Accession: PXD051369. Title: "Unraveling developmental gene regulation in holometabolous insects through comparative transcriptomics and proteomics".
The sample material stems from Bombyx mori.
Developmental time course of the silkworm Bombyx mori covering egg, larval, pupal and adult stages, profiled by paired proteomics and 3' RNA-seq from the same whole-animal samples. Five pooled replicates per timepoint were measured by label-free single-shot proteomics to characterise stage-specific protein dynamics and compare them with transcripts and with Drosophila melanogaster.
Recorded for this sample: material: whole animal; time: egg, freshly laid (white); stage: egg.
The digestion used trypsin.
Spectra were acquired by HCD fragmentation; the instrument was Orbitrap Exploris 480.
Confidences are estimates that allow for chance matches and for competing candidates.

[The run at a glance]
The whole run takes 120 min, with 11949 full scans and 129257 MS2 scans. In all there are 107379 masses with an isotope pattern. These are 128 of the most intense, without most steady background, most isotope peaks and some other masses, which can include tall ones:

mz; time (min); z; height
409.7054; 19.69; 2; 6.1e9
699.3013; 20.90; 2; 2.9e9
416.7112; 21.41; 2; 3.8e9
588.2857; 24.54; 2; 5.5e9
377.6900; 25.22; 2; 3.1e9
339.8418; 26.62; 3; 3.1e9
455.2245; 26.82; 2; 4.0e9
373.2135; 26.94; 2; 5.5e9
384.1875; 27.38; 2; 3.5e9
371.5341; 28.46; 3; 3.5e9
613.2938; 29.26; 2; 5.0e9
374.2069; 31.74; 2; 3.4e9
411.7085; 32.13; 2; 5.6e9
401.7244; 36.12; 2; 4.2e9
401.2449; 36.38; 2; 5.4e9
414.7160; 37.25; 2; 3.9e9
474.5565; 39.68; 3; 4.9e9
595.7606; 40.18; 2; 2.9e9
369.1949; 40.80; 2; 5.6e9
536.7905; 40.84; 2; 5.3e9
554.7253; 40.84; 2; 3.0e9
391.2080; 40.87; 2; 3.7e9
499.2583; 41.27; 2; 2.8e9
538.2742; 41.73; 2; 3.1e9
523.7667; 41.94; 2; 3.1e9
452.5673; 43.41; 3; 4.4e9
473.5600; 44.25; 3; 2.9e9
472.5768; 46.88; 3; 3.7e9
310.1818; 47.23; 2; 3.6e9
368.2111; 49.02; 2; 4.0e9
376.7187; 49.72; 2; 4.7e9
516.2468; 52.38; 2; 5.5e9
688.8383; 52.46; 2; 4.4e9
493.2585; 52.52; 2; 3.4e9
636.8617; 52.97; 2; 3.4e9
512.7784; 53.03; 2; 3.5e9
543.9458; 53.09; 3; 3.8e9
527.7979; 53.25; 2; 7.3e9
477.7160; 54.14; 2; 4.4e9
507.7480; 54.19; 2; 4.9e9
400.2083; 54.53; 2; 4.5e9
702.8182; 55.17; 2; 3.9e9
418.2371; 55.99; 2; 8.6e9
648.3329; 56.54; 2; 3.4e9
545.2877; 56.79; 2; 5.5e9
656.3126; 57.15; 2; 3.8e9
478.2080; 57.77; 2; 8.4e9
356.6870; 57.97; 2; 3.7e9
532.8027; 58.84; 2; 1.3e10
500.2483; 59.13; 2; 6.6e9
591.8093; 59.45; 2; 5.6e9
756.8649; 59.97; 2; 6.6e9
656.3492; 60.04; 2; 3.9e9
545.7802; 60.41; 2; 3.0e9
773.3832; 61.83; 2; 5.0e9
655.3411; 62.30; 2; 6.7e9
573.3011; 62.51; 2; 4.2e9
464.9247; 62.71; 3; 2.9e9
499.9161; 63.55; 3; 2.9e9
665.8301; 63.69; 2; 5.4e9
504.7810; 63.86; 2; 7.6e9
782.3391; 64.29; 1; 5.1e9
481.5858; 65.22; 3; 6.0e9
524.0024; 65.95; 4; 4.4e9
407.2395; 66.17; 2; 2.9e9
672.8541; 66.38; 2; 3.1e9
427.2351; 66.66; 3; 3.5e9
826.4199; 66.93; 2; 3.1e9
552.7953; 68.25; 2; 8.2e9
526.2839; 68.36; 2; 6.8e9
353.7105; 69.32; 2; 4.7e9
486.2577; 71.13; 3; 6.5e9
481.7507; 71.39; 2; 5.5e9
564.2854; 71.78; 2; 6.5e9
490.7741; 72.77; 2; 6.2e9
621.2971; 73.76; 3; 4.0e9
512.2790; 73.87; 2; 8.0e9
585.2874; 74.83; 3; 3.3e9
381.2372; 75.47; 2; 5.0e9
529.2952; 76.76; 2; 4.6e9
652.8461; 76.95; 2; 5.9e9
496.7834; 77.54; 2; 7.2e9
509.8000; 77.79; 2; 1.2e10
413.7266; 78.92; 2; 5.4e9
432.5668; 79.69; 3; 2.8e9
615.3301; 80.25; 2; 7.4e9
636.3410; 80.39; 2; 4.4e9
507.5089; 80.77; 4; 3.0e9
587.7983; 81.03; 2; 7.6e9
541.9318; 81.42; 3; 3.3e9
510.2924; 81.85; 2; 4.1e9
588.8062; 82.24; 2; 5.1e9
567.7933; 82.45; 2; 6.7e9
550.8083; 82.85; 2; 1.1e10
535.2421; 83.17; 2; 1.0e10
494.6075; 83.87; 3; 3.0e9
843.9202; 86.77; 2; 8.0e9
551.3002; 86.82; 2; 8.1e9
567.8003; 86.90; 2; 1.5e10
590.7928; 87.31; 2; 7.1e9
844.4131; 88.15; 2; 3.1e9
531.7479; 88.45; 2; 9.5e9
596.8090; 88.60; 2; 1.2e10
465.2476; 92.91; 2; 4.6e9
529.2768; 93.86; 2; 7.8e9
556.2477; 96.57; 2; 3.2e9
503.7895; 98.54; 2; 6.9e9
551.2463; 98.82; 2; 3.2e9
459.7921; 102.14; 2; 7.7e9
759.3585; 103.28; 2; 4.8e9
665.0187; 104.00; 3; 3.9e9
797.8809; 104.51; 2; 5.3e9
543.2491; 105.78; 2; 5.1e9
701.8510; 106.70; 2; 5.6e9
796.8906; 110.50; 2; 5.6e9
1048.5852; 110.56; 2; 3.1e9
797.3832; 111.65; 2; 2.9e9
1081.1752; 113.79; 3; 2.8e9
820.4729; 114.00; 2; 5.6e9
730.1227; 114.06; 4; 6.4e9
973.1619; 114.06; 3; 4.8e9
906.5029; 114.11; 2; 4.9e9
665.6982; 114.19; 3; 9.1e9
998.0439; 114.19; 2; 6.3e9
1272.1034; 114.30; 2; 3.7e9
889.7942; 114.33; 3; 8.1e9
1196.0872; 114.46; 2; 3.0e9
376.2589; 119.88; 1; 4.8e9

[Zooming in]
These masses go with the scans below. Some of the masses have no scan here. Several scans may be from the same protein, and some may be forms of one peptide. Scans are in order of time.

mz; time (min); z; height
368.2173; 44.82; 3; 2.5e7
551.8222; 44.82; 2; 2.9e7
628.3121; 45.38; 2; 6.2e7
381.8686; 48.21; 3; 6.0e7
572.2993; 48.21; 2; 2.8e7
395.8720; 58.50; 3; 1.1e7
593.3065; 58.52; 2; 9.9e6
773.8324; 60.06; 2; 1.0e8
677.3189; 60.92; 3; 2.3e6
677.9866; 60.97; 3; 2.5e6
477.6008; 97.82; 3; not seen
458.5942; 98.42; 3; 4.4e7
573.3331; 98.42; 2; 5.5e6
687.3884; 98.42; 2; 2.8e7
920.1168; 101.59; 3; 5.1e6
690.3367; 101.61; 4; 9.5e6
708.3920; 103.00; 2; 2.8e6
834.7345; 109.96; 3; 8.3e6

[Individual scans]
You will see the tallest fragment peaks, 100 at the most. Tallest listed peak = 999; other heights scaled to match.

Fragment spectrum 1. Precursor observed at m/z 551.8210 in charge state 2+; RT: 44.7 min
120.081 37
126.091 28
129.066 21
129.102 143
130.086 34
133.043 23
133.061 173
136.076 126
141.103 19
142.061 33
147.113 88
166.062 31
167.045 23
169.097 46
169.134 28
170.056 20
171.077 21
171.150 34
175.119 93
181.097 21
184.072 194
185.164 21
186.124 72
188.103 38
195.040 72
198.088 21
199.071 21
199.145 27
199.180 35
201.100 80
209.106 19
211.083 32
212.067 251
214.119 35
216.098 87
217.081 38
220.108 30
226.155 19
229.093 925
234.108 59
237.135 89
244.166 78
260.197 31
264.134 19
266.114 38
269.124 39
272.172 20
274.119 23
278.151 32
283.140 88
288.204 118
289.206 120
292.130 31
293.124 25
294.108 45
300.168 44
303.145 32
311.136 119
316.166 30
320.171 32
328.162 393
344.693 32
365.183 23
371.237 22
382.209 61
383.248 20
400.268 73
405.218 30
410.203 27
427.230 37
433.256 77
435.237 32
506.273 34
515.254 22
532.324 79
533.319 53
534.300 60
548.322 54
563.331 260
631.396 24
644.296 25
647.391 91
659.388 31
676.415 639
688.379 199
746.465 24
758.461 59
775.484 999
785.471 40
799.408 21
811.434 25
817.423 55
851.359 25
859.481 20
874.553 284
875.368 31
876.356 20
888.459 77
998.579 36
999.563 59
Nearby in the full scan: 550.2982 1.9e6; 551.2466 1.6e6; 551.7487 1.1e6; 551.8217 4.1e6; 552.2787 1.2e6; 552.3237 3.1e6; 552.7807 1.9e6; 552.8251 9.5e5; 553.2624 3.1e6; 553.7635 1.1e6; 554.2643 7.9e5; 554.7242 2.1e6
Explained peaks:
* 147.113 = y1
* 244.166 = y2
* 400.268 = y3
* 563.331 = y4
* 676.415 = y5
* 775.484 = y6
* 874.553 = y7
* 229.093 = b2
* 328.162 = b3
* 427.230 = b4
* 859.481 = b7
* 129.102 = y1-H2O
* 130.086 = y1-NH3
* 226.155 = y2-H2O
* 659.388 = y5-NH3
* 758.461 = y6-NH3
* 211.083 = b2-H2O
* 212.067 = b2-NH3
* 311.136 = b3-NH3
* 410.203 = b4-NH3
* 201.100 = a2
* 300.168 = a3
* 171.150 = int VV-CO
* 186.124 = int NV-CO
* 199.145 = int VV
* 214.119 = int NV
* 320.171 = int YR
* 433.256 = int LYR
* 532.324 = int VLYR
* 136.076 = imm. Y
Putative peptide: NNVVLYRPK
Match confidence: very high, 99%
Alternatives: none

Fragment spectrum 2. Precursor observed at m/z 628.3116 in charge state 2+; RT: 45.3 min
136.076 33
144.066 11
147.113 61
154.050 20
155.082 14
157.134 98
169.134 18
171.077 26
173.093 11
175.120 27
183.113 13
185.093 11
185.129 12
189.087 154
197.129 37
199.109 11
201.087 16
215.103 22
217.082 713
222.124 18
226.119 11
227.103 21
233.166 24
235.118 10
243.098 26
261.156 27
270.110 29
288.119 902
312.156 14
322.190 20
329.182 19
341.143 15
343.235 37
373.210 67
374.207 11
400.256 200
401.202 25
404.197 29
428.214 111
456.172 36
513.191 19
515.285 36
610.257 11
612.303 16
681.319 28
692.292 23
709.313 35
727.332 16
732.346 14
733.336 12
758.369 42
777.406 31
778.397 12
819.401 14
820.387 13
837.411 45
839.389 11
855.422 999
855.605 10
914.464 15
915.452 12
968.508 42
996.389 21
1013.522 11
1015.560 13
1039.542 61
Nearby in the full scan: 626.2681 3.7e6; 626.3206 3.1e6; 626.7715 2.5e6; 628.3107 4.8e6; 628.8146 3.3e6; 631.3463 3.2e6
Explained peaks:
* 147.113 = y1
* 343.235 = y3
* 400.256 = y4
* 515.285 = y5
* 758.369 = y7
* 855.422 = y8
* 428.214 = y8^2
* 968.508 = y9
* 1039.542 = y10
* 217.082 = b2
* 288.119 = b3
* 401.202 = b4
* 612.303 = y6-NH3
* 837.411 = y8-H2O
* 270.110 = b3-H2O
* 189.087 = a2
* 373.210 = a4
* 155.082 = int GP
* 157.134 = int AI-CO
* 169.134 = int PV-CO
* 173.093 = int EA-CO
* 185.129 = int AI
* 197.129 = int PV
* 199.109 = int PE-CO
* 201.087 = int EA
* 227.103 = int PE
* 341.143 = int PEN
* 456.172 = int PEND
* 513.191 = int PENDG
Putative peptide: SEAIPENDGPVK
Match confidence: very high, 99%
Alternatives: none

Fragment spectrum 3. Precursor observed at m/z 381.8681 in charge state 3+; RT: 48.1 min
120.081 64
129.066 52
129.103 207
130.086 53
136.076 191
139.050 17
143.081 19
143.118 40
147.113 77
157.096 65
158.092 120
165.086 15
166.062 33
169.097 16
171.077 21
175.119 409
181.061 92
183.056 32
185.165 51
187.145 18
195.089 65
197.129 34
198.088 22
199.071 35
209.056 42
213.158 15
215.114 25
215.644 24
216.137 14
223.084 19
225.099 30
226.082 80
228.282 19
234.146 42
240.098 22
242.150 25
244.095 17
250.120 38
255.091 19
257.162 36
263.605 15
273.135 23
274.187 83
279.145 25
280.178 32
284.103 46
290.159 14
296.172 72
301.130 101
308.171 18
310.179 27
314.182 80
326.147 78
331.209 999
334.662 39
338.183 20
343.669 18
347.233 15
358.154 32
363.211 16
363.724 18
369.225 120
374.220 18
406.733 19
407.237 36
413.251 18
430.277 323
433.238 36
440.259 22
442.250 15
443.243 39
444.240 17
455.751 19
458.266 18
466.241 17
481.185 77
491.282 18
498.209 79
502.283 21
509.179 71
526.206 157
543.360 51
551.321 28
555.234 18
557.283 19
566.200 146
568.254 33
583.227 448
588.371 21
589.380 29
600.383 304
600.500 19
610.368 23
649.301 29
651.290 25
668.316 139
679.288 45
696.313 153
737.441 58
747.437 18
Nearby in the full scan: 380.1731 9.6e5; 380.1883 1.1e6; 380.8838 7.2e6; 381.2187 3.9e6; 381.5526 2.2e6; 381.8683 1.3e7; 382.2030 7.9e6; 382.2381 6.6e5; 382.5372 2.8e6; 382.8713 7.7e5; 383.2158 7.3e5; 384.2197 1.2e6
Explained peaks:
* 175.119 = y1
* 274.187 = y2
* 331.209 = y3
* 430.277 = y4
* 215.644 = y4^2
* 543.360 = y5
* 600.383 = y6
* 737.441 = y7
* 369.225 = y7^2
* 244.095 = b2
* 158.092 = y1-NH3
* 257.162 = y2-NH3
* 314.182 = y3-NH3
* 413.251 = y4-NH3
* 226.082 = b2-H2O
* 526.206 = b4-H2O
* 263.605 = b4-H2O^2
* 583.227 = b5-H2O
* 696.313 = b6-H2O
* 129.103 = int VG-CO
* 157.096 = int VG
* 185.165 = int LV-CO
* 195.089 = int HG
* 213.158 = int LV
* 273.135 = int YH-CO
* 301.130 = int YH
* 308.171 = int HGL
* 407.237 = int HGLV
* 136.076 = imm. Y
Putative peptide: ENYHGLVGVR
Match confidence: very high, 99%
Alternatives: none

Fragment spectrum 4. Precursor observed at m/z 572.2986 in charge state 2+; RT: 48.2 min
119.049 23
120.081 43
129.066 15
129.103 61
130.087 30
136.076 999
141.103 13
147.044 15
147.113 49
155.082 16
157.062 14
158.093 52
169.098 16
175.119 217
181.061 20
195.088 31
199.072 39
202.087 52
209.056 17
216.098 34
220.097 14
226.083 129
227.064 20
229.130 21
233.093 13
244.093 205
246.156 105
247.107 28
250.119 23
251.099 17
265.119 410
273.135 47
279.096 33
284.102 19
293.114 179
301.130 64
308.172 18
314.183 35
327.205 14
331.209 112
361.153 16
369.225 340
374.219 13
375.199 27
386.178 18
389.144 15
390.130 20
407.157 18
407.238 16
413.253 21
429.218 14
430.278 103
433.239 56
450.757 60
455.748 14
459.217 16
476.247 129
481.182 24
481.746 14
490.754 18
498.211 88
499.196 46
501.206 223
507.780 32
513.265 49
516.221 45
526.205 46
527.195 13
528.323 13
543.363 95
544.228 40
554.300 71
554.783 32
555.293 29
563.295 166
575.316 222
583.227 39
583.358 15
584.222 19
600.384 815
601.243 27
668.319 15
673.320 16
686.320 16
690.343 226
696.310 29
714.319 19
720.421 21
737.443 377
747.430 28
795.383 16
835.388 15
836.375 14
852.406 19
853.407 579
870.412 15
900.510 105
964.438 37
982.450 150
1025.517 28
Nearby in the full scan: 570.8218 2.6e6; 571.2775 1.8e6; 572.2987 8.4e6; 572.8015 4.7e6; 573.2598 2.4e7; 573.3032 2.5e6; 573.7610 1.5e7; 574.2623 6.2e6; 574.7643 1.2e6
Same neutral mass as scan 3, in a different charge state and at about the same time. Shared peaks include that scan's b2, y1, y3, y4, y5, y6, y7 and y7^2.
Explained peaks:
* 175.119 = y1
* 331.209 = y3
* 430.278 = y4
* 543.363 = y5
* 600.384 = y6
* 737.443 = y7
* 369.225 = y7^2
* 900.510 = y8
* 450.757 = y8^2
* 507.780 = y9^2
* 244.093 = b2
* 407.157 = b3
* 601.243 = b5
* 714.319 = b6
* 870.412 = b8
* 158.093 = y1-NH3
* 314.183 = y3-NH3
* 413.253 = y4-NH3
* 583.358 = y6-NH3
* 720.421 = y7-NH3
* 226.083 = b2-H2O
* 227.064 = b2-NH3
* 389.144 = b3-H2O
* 390.130 = b3-NH3
* 526.205 = b4-H2O
* 527.195 = b4-NH3
* 583.227 = b5-H2O
* 696.310 = b6-H2O
* 795.383 = b7-H2O
* 852.406 = b8-H2O
* 216.098 = a2
* 563.295 = prec-H2O^2
* 195.088 = int HG
* 273.135 = int YH-CO
* 301.130 = int YH
* 308.172 = int HGL
* 327.205 = int GLVG
* 407.238 = int HGLV
* 136.076 = imm. Y
Putative peptide: ENYHGLVGVR
Match confidence: very high, 99%
Alternatives: none
Probably co-isolated: YEYDVTEAR (2+), giving y2 246.156, b2 293.114, y3 375.199, y4 476.247, y5 575.316, y6 690.343, y7 853.407, y8 982.450

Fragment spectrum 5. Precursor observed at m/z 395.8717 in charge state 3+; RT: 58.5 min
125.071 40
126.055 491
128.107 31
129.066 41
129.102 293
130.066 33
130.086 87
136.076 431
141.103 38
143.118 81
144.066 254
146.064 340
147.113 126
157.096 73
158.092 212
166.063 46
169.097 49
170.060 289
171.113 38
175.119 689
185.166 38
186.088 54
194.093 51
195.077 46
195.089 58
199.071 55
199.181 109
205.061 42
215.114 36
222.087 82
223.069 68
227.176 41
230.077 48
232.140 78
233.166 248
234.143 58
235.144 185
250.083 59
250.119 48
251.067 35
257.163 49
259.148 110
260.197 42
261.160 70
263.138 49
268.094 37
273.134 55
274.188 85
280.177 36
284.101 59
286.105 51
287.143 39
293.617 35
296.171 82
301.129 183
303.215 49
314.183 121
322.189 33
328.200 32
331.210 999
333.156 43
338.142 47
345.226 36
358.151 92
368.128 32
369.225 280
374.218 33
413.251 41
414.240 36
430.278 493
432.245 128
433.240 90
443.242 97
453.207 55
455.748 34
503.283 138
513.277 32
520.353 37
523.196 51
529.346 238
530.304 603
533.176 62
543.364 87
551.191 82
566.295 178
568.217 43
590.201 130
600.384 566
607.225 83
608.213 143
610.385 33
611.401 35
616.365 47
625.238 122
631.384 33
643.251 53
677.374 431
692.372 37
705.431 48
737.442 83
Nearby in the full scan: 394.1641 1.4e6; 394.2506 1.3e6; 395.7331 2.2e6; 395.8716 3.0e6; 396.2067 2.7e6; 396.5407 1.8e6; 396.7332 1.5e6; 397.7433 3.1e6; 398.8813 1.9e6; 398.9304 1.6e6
Relative to scan 4, this peptide measures about 42.01 Da heavier. Recurring here: that scan's y1, y3, y4, y5, y6, y7 and y7^2. Moved by the same mass: scan 4's b2 to 286.105, b5 to 643.251.
Explained peaks:
* 175.119 = y1
* 274.188 = y2
* 331.210 = y3
* 430.278 = y4
* 543.364 = y5
* 600.384 = y6
* 737.442 = y7
* 369.225 = y7^2
* 286.105 = b2
* 293.617 = b4^2
* 643.251 = b5
* 158.092 = y1-NH3
* 257.163 = y2-NH3
* 314.183 = y3-NH3
* 413.251 = y4-NH3
* 268.094 = b2-H2O
* 568.217 = b4-H2O
* 625.238 = b5-H2O
* 144.066 = a1
* 358.151 = int YHG
* 136.076 = imm. Y
Putative peptide: (+42.01)-ENYHGLVGVR
Match confidence: high, 85%
Alternatives: none

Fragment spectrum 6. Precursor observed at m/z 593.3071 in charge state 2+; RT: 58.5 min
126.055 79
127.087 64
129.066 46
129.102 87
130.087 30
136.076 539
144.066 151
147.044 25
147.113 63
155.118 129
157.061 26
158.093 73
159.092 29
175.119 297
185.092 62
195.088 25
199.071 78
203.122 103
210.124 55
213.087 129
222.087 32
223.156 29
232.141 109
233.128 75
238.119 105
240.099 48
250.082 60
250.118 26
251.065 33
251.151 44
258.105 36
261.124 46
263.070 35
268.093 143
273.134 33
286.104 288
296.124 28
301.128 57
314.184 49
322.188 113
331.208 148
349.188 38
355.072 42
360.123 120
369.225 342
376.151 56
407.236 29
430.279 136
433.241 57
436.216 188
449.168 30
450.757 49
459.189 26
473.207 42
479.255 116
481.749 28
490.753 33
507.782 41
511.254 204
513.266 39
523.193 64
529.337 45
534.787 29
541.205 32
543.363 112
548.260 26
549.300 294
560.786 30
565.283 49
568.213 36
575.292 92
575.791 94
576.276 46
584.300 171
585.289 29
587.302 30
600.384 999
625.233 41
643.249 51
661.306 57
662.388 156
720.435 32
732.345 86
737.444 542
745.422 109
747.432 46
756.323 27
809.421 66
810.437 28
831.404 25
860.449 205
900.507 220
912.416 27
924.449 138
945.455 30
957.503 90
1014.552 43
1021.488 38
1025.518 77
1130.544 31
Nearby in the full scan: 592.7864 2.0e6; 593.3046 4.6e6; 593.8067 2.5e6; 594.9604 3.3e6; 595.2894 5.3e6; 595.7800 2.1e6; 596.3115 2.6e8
Same neutral mass as scan 5, at another charge and at about the same time. The peaks in common include scan 5's b5, y1, y3, y4, y5, y6, y7 and y7^2.
Explained peaks:
* 175.119 = y1
* 331.208 = y3
* 430.279 = y4
* 543.363 = y5
* 600.384 = y6
* 737.444 = y7
* 369.225 = y7^2
* 900.507 = y8
* 450.757 = y8^2
* 1014.552 = y9
* 507.782 = y9^2
* 286.104 = b2
* 449.168 = b3
* 643.249 = b5
* 912.416 = b8
* 158.093 = y1-NH3
* 314.184 = y3-NH3
* 268.093 = b2-H2O
* 568.213 = b4-H2O
* 625.233 = b5-H2O
* 144.066 = a1
* 584.300 = prec-H2O^2
* 195.088 = int HG
* 273.134 = int YH-CO
* 301.128 = int YH
* 136.076 = imm. Y
Putative peptide: (+42.01)-ENYHGLVGVR
Match confidence: high, 85%
Alternatives: none

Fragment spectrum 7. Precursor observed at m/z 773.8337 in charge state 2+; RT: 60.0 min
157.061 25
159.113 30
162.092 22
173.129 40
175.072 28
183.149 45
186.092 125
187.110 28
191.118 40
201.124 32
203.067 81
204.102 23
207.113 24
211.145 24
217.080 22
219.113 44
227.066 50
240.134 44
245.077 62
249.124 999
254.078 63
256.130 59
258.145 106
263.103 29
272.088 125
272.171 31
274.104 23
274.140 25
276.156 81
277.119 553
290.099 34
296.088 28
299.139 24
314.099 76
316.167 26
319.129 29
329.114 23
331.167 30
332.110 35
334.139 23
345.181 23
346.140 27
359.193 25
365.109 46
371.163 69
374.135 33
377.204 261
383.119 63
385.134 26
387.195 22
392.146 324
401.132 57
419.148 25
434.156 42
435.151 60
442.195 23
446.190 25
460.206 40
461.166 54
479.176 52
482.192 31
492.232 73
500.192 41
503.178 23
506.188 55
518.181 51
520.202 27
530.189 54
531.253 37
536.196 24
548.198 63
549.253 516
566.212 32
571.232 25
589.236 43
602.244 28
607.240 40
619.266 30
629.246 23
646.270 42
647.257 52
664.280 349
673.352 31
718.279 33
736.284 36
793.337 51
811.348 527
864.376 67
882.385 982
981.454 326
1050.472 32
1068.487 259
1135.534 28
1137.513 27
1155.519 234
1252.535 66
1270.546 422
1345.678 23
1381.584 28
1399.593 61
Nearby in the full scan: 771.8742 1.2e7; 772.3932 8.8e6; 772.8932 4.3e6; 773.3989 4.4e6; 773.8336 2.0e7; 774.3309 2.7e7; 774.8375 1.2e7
Explained peaks:
* 276.156 = y2
* 377.204 = y3
* 492.232 = y4
* 549.253 = y5
* 664.280 = y6
* 811.348 = y7
* 882.385 = y8
* 981.454 = y9
* 1068.487 = y10
* 1155.519 = y11
* 1270.546 = y12
* 1399.593 = y13
* 277.119 = b2
* 392.146 = b3
* 479.176 = b4
* 566.212 = b5
* 258.145 = y2-H2O
* 359.193 = y3-H2O
* 646.270 = y6-H2O
* 793.337 = y7-H2O
* 864.376 = y8-H2O
* 1050.472 = y10-H2O
* 1137.513 = y11-H2O
* 1252.535 = y12-H2O
* 1381.584 = y13-H2O
* 374.135 = b3-H2O
* 461.166 = b4-H2O
* 548.198 = b5-H2O
* 249.124 = a2
* 157.061 = int SS-H2O
* 159.113 = int SV-CO
* 175.072 = int SS
* 187.110 = int SV
* 191.118 = int AF-CO
* 203.067 = int DS
* 219.113 = int AF
* 227.066 = int ED-H2O
* 245.077 = int ED
* 256.130 = int SSV-H2O
* 263.103 = int FD
* 272.088 = int DSS-H2O
* 274.104 = int GDT
* 274.140 = int SSV
* 290.099 = int DSS
* 314.099 = int EDS-H2O
* 332.110 = int EDS
* 334.139 = int AFD
* 435.151 = int FDGD
Putative peptide: FEDSSVAFDGDTEK
Match confidence: very high, 99%
Alternatives: none

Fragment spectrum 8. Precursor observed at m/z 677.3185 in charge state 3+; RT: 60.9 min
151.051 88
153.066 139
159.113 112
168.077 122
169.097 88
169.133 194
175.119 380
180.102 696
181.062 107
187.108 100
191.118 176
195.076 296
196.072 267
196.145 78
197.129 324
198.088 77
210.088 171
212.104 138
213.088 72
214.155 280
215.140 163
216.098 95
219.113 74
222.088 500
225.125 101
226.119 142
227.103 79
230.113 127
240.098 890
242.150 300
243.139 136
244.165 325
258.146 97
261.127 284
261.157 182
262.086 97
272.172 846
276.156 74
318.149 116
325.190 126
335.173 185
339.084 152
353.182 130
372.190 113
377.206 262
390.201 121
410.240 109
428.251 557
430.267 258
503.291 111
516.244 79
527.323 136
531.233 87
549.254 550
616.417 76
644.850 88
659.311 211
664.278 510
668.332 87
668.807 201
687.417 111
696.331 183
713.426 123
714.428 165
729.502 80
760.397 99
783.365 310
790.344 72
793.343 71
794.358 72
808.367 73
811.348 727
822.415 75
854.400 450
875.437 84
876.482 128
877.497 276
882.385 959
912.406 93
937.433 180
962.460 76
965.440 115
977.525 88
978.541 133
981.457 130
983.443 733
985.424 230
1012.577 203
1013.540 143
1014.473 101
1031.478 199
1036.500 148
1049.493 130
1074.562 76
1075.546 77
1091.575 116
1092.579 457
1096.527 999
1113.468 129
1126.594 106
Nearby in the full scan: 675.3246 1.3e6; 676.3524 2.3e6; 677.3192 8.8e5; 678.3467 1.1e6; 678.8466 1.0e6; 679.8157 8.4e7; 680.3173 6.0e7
Relative to scan 7, the neutral mass is about 483.28 Da heavier. Recurring here: that scan's y2, y3, y5, y6, y7, y8 and y9. Moved by the same mass: that scan's b2 to 760.397 (b6 here), b3 to 875.437 (b7 here), b4 to 962.460 (b8 here), b5 to 1049.493 (b9 here).
Explained peaks:
* 276.156 = y2
* 377.206 = y3
* 549.254 = y5
* 664.278 = y6
* 811.348 = y7
* 882.385 = y8
* 981.457 = y9
* 242.150 = b2
* 760.397 = b6
* 875.437 = b7
* 962.460 = b8
* 1049.493 = b9
* 258.146 = y2-H2O
* 180.102 = y3-H2O^2
* 793.343 = y7-H2O
* 225.125 = b2-NH3
* 372.190 = b6-NH3^2
* 1031.478 = b9-H2O
* 516.244 = b9-H2O^2
* 214.155 = a2
Putative peptide: LQNKFEDSSVAFDGDTEK
Match confidence: very high, 99%
Alternatives: none
Probably co-isolated: IM(+15.99)NTYSVVPSPK (2+), giving y2 244.165, b2 261.127, y4 428.251, y5 527.323, y7 713.426, y8 876.482, y10 1091.575

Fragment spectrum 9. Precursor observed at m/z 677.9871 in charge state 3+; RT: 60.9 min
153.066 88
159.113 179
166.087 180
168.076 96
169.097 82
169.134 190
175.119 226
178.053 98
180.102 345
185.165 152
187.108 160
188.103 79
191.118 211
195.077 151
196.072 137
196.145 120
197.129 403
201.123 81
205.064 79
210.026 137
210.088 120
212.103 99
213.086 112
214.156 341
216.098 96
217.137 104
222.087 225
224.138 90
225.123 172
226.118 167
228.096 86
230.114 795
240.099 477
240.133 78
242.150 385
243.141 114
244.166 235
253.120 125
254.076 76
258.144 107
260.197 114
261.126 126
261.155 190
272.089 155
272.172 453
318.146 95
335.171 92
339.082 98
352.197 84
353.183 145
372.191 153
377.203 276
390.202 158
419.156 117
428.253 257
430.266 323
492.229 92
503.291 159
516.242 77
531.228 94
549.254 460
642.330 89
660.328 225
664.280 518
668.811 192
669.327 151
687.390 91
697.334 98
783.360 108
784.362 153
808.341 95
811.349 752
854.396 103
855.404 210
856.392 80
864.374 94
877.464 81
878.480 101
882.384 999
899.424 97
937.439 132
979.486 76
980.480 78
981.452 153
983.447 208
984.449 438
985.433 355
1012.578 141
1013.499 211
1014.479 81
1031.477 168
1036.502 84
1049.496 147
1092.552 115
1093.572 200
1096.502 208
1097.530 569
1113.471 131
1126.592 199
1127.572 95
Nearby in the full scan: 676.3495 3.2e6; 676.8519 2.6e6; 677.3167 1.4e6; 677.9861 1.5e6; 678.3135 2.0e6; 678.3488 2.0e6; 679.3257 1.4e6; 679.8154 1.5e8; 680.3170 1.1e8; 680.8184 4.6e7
Explained peaks:
* 377.203 = y3
* 492.229 = y4
* 549.254 = y5
* 664.280 = y6
* 811.349 = y7
* 882.384 = y8
* 981.452 = y9
* 242.150 = b2
* 1049.496 = b9
* 258.144 = y2-H2O
* 180.102 = y3-H2O^2
* 864.374 = y8-H2O
* 224.138 = b2-H2O
* 225.123 = b2-NH3
* 372.191 = b6-NH3^2
* 1031.477 = b9-H2O
* 516.242 = b9-H2O^2
* 214.156 = a2
Putative peptide: LQNKFEDSSVAFDGDTEK via the M+2 peak
Match confidence: high, 90%
Alternatives: none

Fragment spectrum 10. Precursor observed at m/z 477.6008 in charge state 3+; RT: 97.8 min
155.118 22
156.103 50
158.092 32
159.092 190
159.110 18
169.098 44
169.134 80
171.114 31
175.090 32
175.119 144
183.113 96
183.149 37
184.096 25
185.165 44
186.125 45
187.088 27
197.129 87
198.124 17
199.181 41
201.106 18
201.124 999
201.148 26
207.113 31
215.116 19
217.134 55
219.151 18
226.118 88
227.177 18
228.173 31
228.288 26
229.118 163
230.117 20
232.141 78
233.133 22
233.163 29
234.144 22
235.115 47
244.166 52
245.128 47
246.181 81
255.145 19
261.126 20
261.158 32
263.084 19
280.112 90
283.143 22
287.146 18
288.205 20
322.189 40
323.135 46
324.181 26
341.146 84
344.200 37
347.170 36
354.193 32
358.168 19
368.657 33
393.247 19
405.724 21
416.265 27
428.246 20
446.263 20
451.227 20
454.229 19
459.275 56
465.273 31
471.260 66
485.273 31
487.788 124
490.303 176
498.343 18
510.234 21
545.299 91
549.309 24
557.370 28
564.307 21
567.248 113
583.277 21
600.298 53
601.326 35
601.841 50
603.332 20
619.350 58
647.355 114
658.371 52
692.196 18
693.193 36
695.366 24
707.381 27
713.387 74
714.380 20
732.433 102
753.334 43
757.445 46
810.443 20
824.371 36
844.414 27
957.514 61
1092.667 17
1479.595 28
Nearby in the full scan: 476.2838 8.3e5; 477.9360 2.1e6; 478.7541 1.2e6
Explained peaks:
* 246.181 = y2
* 393.247 = y3
* 197.129 = y3^2
* 490.303 = y4
* 619.350 = y5
* 732.433 = y6
* 459.275 = y7^2
* 487.788 = y8^2
* 545.299 = y9^2
* 601.841 = y10^2
* 229.118 = b2
* 228.173 = y2-H2O
* 601.326 = y5-H2O
* 201.124 = a2
* 344.200 = int PFV
* 471.260 = int LDGK(+57.02)
* 485.273 = int GK(+57.02)LE
Putative peptide: DLLDGK(+57.02)LEPFVK
Match confidence: high, 90%
Alternatives: none

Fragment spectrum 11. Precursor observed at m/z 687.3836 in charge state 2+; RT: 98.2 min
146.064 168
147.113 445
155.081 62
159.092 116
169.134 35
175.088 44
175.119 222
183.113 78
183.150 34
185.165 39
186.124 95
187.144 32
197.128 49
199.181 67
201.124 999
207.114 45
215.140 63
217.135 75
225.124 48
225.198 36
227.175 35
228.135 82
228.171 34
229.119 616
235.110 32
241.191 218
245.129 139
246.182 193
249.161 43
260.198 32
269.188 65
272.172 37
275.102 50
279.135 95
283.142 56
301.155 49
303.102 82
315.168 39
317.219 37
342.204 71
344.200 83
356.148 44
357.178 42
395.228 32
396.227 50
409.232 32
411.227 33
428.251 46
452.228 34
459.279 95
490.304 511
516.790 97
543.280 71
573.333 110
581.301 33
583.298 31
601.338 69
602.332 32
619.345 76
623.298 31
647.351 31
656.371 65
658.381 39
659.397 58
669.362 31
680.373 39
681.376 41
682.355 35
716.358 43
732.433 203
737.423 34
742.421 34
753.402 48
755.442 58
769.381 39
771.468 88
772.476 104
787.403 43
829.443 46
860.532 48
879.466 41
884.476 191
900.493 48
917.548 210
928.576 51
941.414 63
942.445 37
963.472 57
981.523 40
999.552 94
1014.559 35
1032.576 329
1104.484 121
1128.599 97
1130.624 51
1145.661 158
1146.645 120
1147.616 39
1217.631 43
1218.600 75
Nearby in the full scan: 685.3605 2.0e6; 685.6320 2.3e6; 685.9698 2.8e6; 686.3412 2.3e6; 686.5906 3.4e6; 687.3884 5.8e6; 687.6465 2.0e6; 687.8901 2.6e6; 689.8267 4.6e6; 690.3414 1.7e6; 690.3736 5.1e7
Against scan 10, the neutral mass is about 57.03 Da lighter. Shared peaks include that scan's b2, y2, y4, y5 and y6. Moved by the same mass, divided by the ion's charge: scan 10's y8^2 to 459.279, y9^2 to 516.790, y10^2 to 573.333.
Explained peaks:
* 147.113 = y1
* 246.182 = y2
* 490.304 = y4
* 619.345 = y5
* 732.433 = y6
* 860.532 = y7
* 917.548 = y8
* 459.279 = y8^2
* 1032.576 = y9
* 516.790 = y9^2
* 1145.661 = y10
* 573.333 = y10^2
* 229.119 = b2
* 342.204 = b3
* 884.476 = b8
* 981.523 = b9
* 1128.599 = b10
* 228.171 = y2-H2O
* 601.338 = y5-H2O
* 1014.559 = y9-H2O
* 737.423 = b7-H2O
* 201.124 = a2
* 186.124 = int GK
* 199.181 = int LL-CO
* 217.135 = int PF-CO
* 227.175 = int LL
* 245.129 = int PF
* 344.200 = int PFV
* 428.251 = int GKLE
Putative peptide: DLLDGKLEPFVK
Match confidence: high, 90%
Alternatives: none

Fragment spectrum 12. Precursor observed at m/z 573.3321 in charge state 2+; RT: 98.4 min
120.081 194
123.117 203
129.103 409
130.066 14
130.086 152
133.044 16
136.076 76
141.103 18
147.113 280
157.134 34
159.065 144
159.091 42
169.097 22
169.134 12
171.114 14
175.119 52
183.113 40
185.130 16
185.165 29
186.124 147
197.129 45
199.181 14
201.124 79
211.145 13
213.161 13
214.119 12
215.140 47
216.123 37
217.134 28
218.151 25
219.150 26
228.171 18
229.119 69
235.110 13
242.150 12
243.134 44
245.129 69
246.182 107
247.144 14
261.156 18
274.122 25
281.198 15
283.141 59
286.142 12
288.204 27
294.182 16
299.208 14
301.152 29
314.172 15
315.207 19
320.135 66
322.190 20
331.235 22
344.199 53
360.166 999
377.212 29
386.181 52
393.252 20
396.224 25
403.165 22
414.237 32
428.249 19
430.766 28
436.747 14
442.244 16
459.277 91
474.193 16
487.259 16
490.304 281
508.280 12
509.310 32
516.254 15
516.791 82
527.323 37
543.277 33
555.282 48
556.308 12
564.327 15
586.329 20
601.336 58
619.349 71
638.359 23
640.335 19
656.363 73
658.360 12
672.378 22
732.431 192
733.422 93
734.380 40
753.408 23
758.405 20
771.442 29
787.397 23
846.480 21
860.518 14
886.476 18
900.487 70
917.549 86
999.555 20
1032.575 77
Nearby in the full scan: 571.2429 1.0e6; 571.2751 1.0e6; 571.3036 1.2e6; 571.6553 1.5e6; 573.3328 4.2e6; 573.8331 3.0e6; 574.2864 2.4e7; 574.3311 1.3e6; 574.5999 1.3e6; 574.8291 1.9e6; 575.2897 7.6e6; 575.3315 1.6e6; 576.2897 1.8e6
Compared with scan 11, this peptide measures about 228.10 Da lighter. The two peak together, so the shorter may have broken off the longer in the ion source. Recurring here: scan 11's y4, y5, y6, y7, y8, y8^2, y9 and y9^2. Shifted by that mass: that scan's b8 to 656.363 (b6 here), b9 to 753.408 (b7 here), b10 to 900.487 (b8 here).
Explained peaks:
* 147.113 = y1
* 246.182 = y2
* 393.252 = y3
* 490.304 = y4
* 619.349 = y5
* 732.431 = y6
* 860.518 = y7
* 430.766 = y7^2
* 917.549 = y8
* 459.277 = y8^2
* 1032.575 = y9
* 516.791 = y9^2
* 229.119 = b2
* 286.142 = b3
* 414.237 = b4
* 527.323 = b5
* 656.363 = b6
* 753.408 = b7
* 377.212 = b7^2
* 900.487 = b8
* 999.555 = b9
* 129.103 = y1-H2O
* 130.086 = y1-NH3
* 228.171 = y2-H2O
* 601.336 = y5-H2O
* 508.280 = y9-NH3^2
* 396.224 = b4-H2O
* 509.310 = b5-H2O
* 638.359 = b6-H2O
* 201.124 = a2
* 564.327 = prec-H2O^2
* 299.208 = int GKL
* 301.152 = int DGK
* 344.199 = int PFV
* 428.249 = int GKLE
* 487.259 = int LEPF
* 120.081 = imm. F
Putative peptide: LDGKLEPFVK
Match confidence: very high, 99%
Alternatives: none

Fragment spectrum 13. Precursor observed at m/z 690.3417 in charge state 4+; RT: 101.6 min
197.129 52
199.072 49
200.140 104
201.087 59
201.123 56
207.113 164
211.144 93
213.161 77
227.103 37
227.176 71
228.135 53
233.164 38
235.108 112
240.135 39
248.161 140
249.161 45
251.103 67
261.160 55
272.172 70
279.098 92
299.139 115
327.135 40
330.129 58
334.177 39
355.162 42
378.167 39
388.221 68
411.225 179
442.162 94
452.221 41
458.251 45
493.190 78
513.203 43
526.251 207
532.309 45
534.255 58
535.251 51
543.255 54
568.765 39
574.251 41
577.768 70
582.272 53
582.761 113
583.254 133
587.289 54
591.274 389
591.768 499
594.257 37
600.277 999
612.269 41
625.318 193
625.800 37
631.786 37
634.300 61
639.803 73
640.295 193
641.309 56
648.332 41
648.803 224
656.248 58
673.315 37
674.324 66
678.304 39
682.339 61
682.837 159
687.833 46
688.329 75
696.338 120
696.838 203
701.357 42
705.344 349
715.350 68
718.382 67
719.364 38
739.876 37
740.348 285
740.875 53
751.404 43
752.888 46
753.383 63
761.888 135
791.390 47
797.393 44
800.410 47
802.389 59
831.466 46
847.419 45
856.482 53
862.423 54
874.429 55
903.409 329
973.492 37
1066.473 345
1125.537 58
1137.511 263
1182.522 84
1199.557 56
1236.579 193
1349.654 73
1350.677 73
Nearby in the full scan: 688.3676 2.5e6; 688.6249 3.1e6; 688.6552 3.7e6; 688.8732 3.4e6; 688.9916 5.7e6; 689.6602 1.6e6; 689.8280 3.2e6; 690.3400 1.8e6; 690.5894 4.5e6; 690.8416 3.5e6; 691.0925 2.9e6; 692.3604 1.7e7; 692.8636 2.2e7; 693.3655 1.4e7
Explained peaks:
* 248.161 = y2
* 411.225 = y3
* 526.251 = y4
* 625.318 = y5
* 740.348 = y6
* 903.409 = y7
* 1066.473 = y8
* 1137.511 = y9
* 1236.579 = y10
* 1349.654 = y11
* 543.255 = b9^2
* 1199.557 = b10
* 600.277 = b10^2
* 648.803 = b11^2
* 705.344 = b12^2
* 761.888 = b13^2
* 240.135 = b2-NH3
* 355.162 = b3-NH3
* 235.108 = b4-NH3^2
* 534.255 = b9-H2O^2
* 1182.522 = b10-NH3
* 591.274 = b10-H2O^2
* 591.768 = b10-NH3^2
* 639.803 = b11-H2O^2
* 640.295 = b11-NH3^2
* 696.338 = b12-H2O^2
* 696.838 = b12-NH3^2
* 752.888 = b13-H2O^2
* 200.140 = int NI-CO
* 211.144 = int PL
* 213.161 = int IV
* 227.176 = int LI
* 228.135 = int NI
* 251.103 = int YD-CO
* 279.098 = int YD
* 299.139 = int YY-CO
* 327.135 = int YY
* 330.129 = int DVD
* 334.177 = int VAY
* 378.167 = int YDV
* 442.162 = int YYD
* 493.190 = int YDVD
* 753.383 = b13-H2O^2 iso1
Putative peptide: QKDNIHDFSNPLIVAYYDVDYTK
Match confidence: very high, 99%
Alternatives: none

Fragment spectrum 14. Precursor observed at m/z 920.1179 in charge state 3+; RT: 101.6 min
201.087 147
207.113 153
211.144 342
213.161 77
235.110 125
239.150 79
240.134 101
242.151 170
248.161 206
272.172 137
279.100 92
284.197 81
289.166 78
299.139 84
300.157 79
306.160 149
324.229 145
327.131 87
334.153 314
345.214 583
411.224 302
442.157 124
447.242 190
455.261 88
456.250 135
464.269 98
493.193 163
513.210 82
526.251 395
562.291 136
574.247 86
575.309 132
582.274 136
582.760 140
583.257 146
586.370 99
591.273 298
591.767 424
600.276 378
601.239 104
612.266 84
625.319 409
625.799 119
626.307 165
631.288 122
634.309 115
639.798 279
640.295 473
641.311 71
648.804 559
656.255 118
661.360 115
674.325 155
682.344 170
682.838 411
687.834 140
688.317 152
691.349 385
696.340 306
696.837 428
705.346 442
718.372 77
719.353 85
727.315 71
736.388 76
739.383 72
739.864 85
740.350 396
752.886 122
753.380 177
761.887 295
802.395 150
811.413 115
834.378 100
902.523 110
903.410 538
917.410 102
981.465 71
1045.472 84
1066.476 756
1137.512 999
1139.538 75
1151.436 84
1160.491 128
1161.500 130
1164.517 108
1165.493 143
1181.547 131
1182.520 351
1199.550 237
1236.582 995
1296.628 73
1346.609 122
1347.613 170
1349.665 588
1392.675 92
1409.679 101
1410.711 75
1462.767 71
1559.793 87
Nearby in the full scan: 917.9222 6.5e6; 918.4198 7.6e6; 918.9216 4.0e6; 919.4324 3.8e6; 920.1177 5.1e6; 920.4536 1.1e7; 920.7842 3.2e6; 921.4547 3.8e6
The same neutral mass as scan 13, at another charge and at about the same time. Recurring here: that scan's y4, y5, y6, y7, y8, y9, y10 and y11.
Explained peaks:
* 248.161 = y2
* 411.224 = y3
* 526.251 = y4
* 625.319 = y5
* 740.350 = y6
* 903.410 = y7
* 1066.476 = y8
* 1137.512 = y9
* 1236.582 = y10
* 1349.665 = y11
* 1559.793 = y13
* 1199.550 = b10
* 600.276 = b10^2
* 648.804 = b11^2
* 1409.679 = b12
* 705.346 = b12^2
* 761.887 = b13^2
* 239.150 = b2-H2O
* 240.134 = b2-NH3
* 719.353 = b6-NH3
* 834.378 = b7-NH3
* 1182.520 = b10-NH3
* 591.273 = b10-H2O^2
* 591.767 = b10-NH3^2
* 639.798 = b11-H2O^2
* 640.295 = b11-NH3^2
* 696.340 = b12-H2O^2
* 696.837 = b12-NH3^2
* 752.886 = b13-H2O^2
* 753.380 = b13-NH3^2
* 207.113 = int FS-CO
* 211.144 = int PL
* 213.161 = int IV
* 235.110 = int FS
* 279.100 = int YD
* 284.197 = int IVA
* 324.229 = int PLI
* 493.193 = int YDVD
Putative peptide: QKDNIHDFSNPLIVAYYDVDYTK
Match confidence: very high, 99%
Alternatives: none

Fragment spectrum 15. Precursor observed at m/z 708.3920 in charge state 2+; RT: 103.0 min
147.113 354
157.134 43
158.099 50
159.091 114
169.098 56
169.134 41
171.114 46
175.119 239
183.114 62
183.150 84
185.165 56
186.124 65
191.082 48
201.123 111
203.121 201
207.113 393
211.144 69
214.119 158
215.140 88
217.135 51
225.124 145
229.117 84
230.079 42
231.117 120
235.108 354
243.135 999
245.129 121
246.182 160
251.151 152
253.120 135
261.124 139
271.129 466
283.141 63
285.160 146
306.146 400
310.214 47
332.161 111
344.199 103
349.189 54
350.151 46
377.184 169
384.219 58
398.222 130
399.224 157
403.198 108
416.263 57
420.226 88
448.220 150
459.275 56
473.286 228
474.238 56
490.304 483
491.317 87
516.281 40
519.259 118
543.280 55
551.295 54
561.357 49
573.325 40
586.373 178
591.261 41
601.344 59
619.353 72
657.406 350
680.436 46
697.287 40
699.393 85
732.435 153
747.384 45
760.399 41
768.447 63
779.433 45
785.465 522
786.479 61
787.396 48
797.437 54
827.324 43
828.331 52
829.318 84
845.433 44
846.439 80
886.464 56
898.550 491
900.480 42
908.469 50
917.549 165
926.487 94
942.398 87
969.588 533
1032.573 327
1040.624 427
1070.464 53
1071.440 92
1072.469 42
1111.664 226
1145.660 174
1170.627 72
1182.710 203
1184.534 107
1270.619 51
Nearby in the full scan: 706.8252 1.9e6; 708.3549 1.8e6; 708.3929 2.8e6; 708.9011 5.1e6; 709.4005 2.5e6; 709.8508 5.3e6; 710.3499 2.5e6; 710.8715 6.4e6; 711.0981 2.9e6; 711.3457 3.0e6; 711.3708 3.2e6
Relative to scan 10, the neutral mass is about 15.01 Da lighter. Shared peaks include that scan's y2, y4, y5 and y6.
Explained peaks:
* 147.113 = y1
* 246.182 = y2
* 490.304 = y4
* 619.353 = y5
* 732.435 = y6
* 917.549 = y8
* 459.275 = y8^2
* 1032.573 = y9
* 1145.660 = y10
* 573.325 = y10^2
* 271.129 = b2
* 384.219 = b3
* 797.437 = b7
* 399.224 = b7^2
* 926.487 = b8
* 601.344 = y5-H2O
* 253.120 = b2-H2O
* 779.433 = b7-H2O
* 908.469 = b8-H2O
* 243.135 = a2
* 699.393 = prec-H2O^2
* 344.199 = int PFV
Putative peptide: (+42.01)-DLLDGKLEPFVK
Match confidence: low, 60%
Alternatives: none

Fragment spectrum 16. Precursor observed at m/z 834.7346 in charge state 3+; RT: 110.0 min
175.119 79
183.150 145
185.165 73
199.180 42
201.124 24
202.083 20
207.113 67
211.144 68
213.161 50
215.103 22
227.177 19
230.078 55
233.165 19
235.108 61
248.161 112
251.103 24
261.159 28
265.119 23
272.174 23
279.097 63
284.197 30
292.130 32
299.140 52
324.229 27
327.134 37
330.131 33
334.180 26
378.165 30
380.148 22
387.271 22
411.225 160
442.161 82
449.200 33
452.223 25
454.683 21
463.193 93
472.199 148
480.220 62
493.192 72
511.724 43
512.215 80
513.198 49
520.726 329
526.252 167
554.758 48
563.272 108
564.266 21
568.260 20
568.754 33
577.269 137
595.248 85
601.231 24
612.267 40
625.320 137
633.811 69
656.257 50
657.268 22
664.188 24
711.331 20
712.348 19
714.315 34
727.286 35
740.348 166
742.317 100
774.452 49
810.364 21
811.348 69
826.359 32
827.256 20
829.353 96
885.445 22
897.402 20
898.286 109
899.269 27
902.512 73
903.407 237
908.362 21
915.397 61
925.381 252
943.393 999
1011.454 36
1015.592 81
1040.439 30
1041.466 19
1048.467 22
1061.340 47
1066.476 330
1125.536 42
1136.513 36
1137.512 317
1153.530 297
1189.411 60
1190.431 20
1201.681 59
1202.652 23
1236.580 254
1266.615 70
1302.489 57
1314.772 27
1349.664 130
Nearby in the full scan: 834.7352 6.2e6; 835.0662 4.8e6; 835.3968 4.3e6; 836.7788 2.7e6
Against scan 14, this peptide measures about 256.15 Da lighter. Shared peaks include that scan's y4, y5, y6, y7, y8, y9, y10 and y11. Moved by the same mass, divided by the ion's charge: that scan's b10 to 943.393 (b8 here), b10^2 to 472.199 (b8^2 here), b11^2 to 520.726 (b9^2 here), b12 to 1153.530 (b10 here), b12^2 to 577.269 (b10^2 here).
Explained peaks:
* 248.161 = y2
* 411.225 = y3
* 526.252 = y4
* 625.320 = y5
* 740.348 = y6
* 903.407 = y7
* 1066.476 = y8
* 1137.512 = y9
* 1236.580 = y10
* 1349.664 = y11
* 230.078 = b2
* 480.220 = b4
* 595.248 = b5
* 742.317 = b6
* 829.353 = b7
* 943.393 = b8
* 472.199 = b8^2
* 1040.439 = b9
* 520.726 = b9^2
* 1153.530 = b10
* 577.269 = b10^2
* 1266.615 = b11
* 633.811 = b11^2
* 1048.467 = y8-H2O
* 463.193 = b4-NH3
* 925.381 = b8-H2O
* 511.724 = b9-H2O^2
* 512.215 = b9-NH3^2
* 1136.513 = b10-NH3
* 568.260 = b10-H2O^2
* 568.754 = b10-NH3^2
* 202.083 = a2
* 452.223 = a4
* 915.397 = a8
* 1125.536 = a10
* 183.150 = int PL-CO
* 185.165 = int IV-CO
* 199.180 = int LI-CO
* 207.113 = int FS-CO
* 211.144 = int PL
* 213.161 = int IV
* 215.103 = int DV
* 227.177 = int LI
* 235.108 = int FS
* 251.103 = int YD-CO
* 265.119 = int YT
* 279.097 = int YD
* 284.197 = int IVA
* 299.140 = int YY-CO
* 324.229 = int PLI
* 327.134 = int YY
* 330.131 = int DVD
* 334.180 = int VAY
* 378.165 = int YDV
* 380.148 = int DYT
* 442.161 = int YYD
* 493.192 = int YDVD
* 513.198 = int AYYD
Putative peptide: DNIHDFSNPLIVAYYDVDYTK
Match confidence: very high, 99%
Alternatives: none

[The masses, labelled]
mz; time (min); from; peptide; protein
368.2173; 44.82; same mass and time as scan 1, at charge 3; NNVVLYRPK; erp57
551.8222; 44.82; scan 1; NNVVLYRPK; erp57
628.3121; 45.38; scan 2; SEAIPENDGPVK; erp57
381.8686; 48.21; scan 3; ENYHGLVGVR; erp57
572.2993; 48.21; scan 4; ENYHGLVGVR; erp57
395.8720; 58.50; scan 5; (+42.01)-ENYHGLVGVR; erp57
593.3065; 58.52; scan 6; (+42.01)-ENYHGLVGVR; erp57
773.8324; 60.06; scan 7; FEDSSVAFDGDTEK; erp57
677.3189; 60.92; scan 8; LQNKFEDSSVAFDGDTEK; erp57
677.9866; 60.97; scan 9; LQNKFEDSSVAFDGDTEK via the M+2 peak; erp57
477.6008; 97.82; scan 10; DLLDGK(+57.02)LEPFVK; erp57
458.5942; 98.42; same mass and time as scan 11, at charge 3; DLLDGKLEPFVK; erp57
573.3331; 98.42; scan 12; LDGKLEPFVK; erp57
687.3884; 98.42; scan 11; DLLDGKLEPFVK; erp57
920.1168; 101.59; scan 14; QKDNIHDFSNPLIVAYYDVDYTK; erp57
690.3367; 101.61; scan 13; QKDNIHDFSNPLIVAYYDVDYTK; erp57
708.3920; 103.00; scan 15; (+42.01)-DLLDGKLEPFVK (uncertain); erp57, if the peptide is right
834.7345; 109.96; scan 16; DNIHDFSNPLIVAYYDVDYTK; erp57

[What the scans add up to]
- Scans 1, 2, 3, 4, 5, 6, 7, 8, 9, 10, 11, 12, 13, 14 and 16: 9 peptides of Protein disulfide-isomerase (erp57, Q587N3). These scans cover residues 197-205, 207-224, 233-265 and 343-366 of its 491 residues. Scan 15 may belong here too.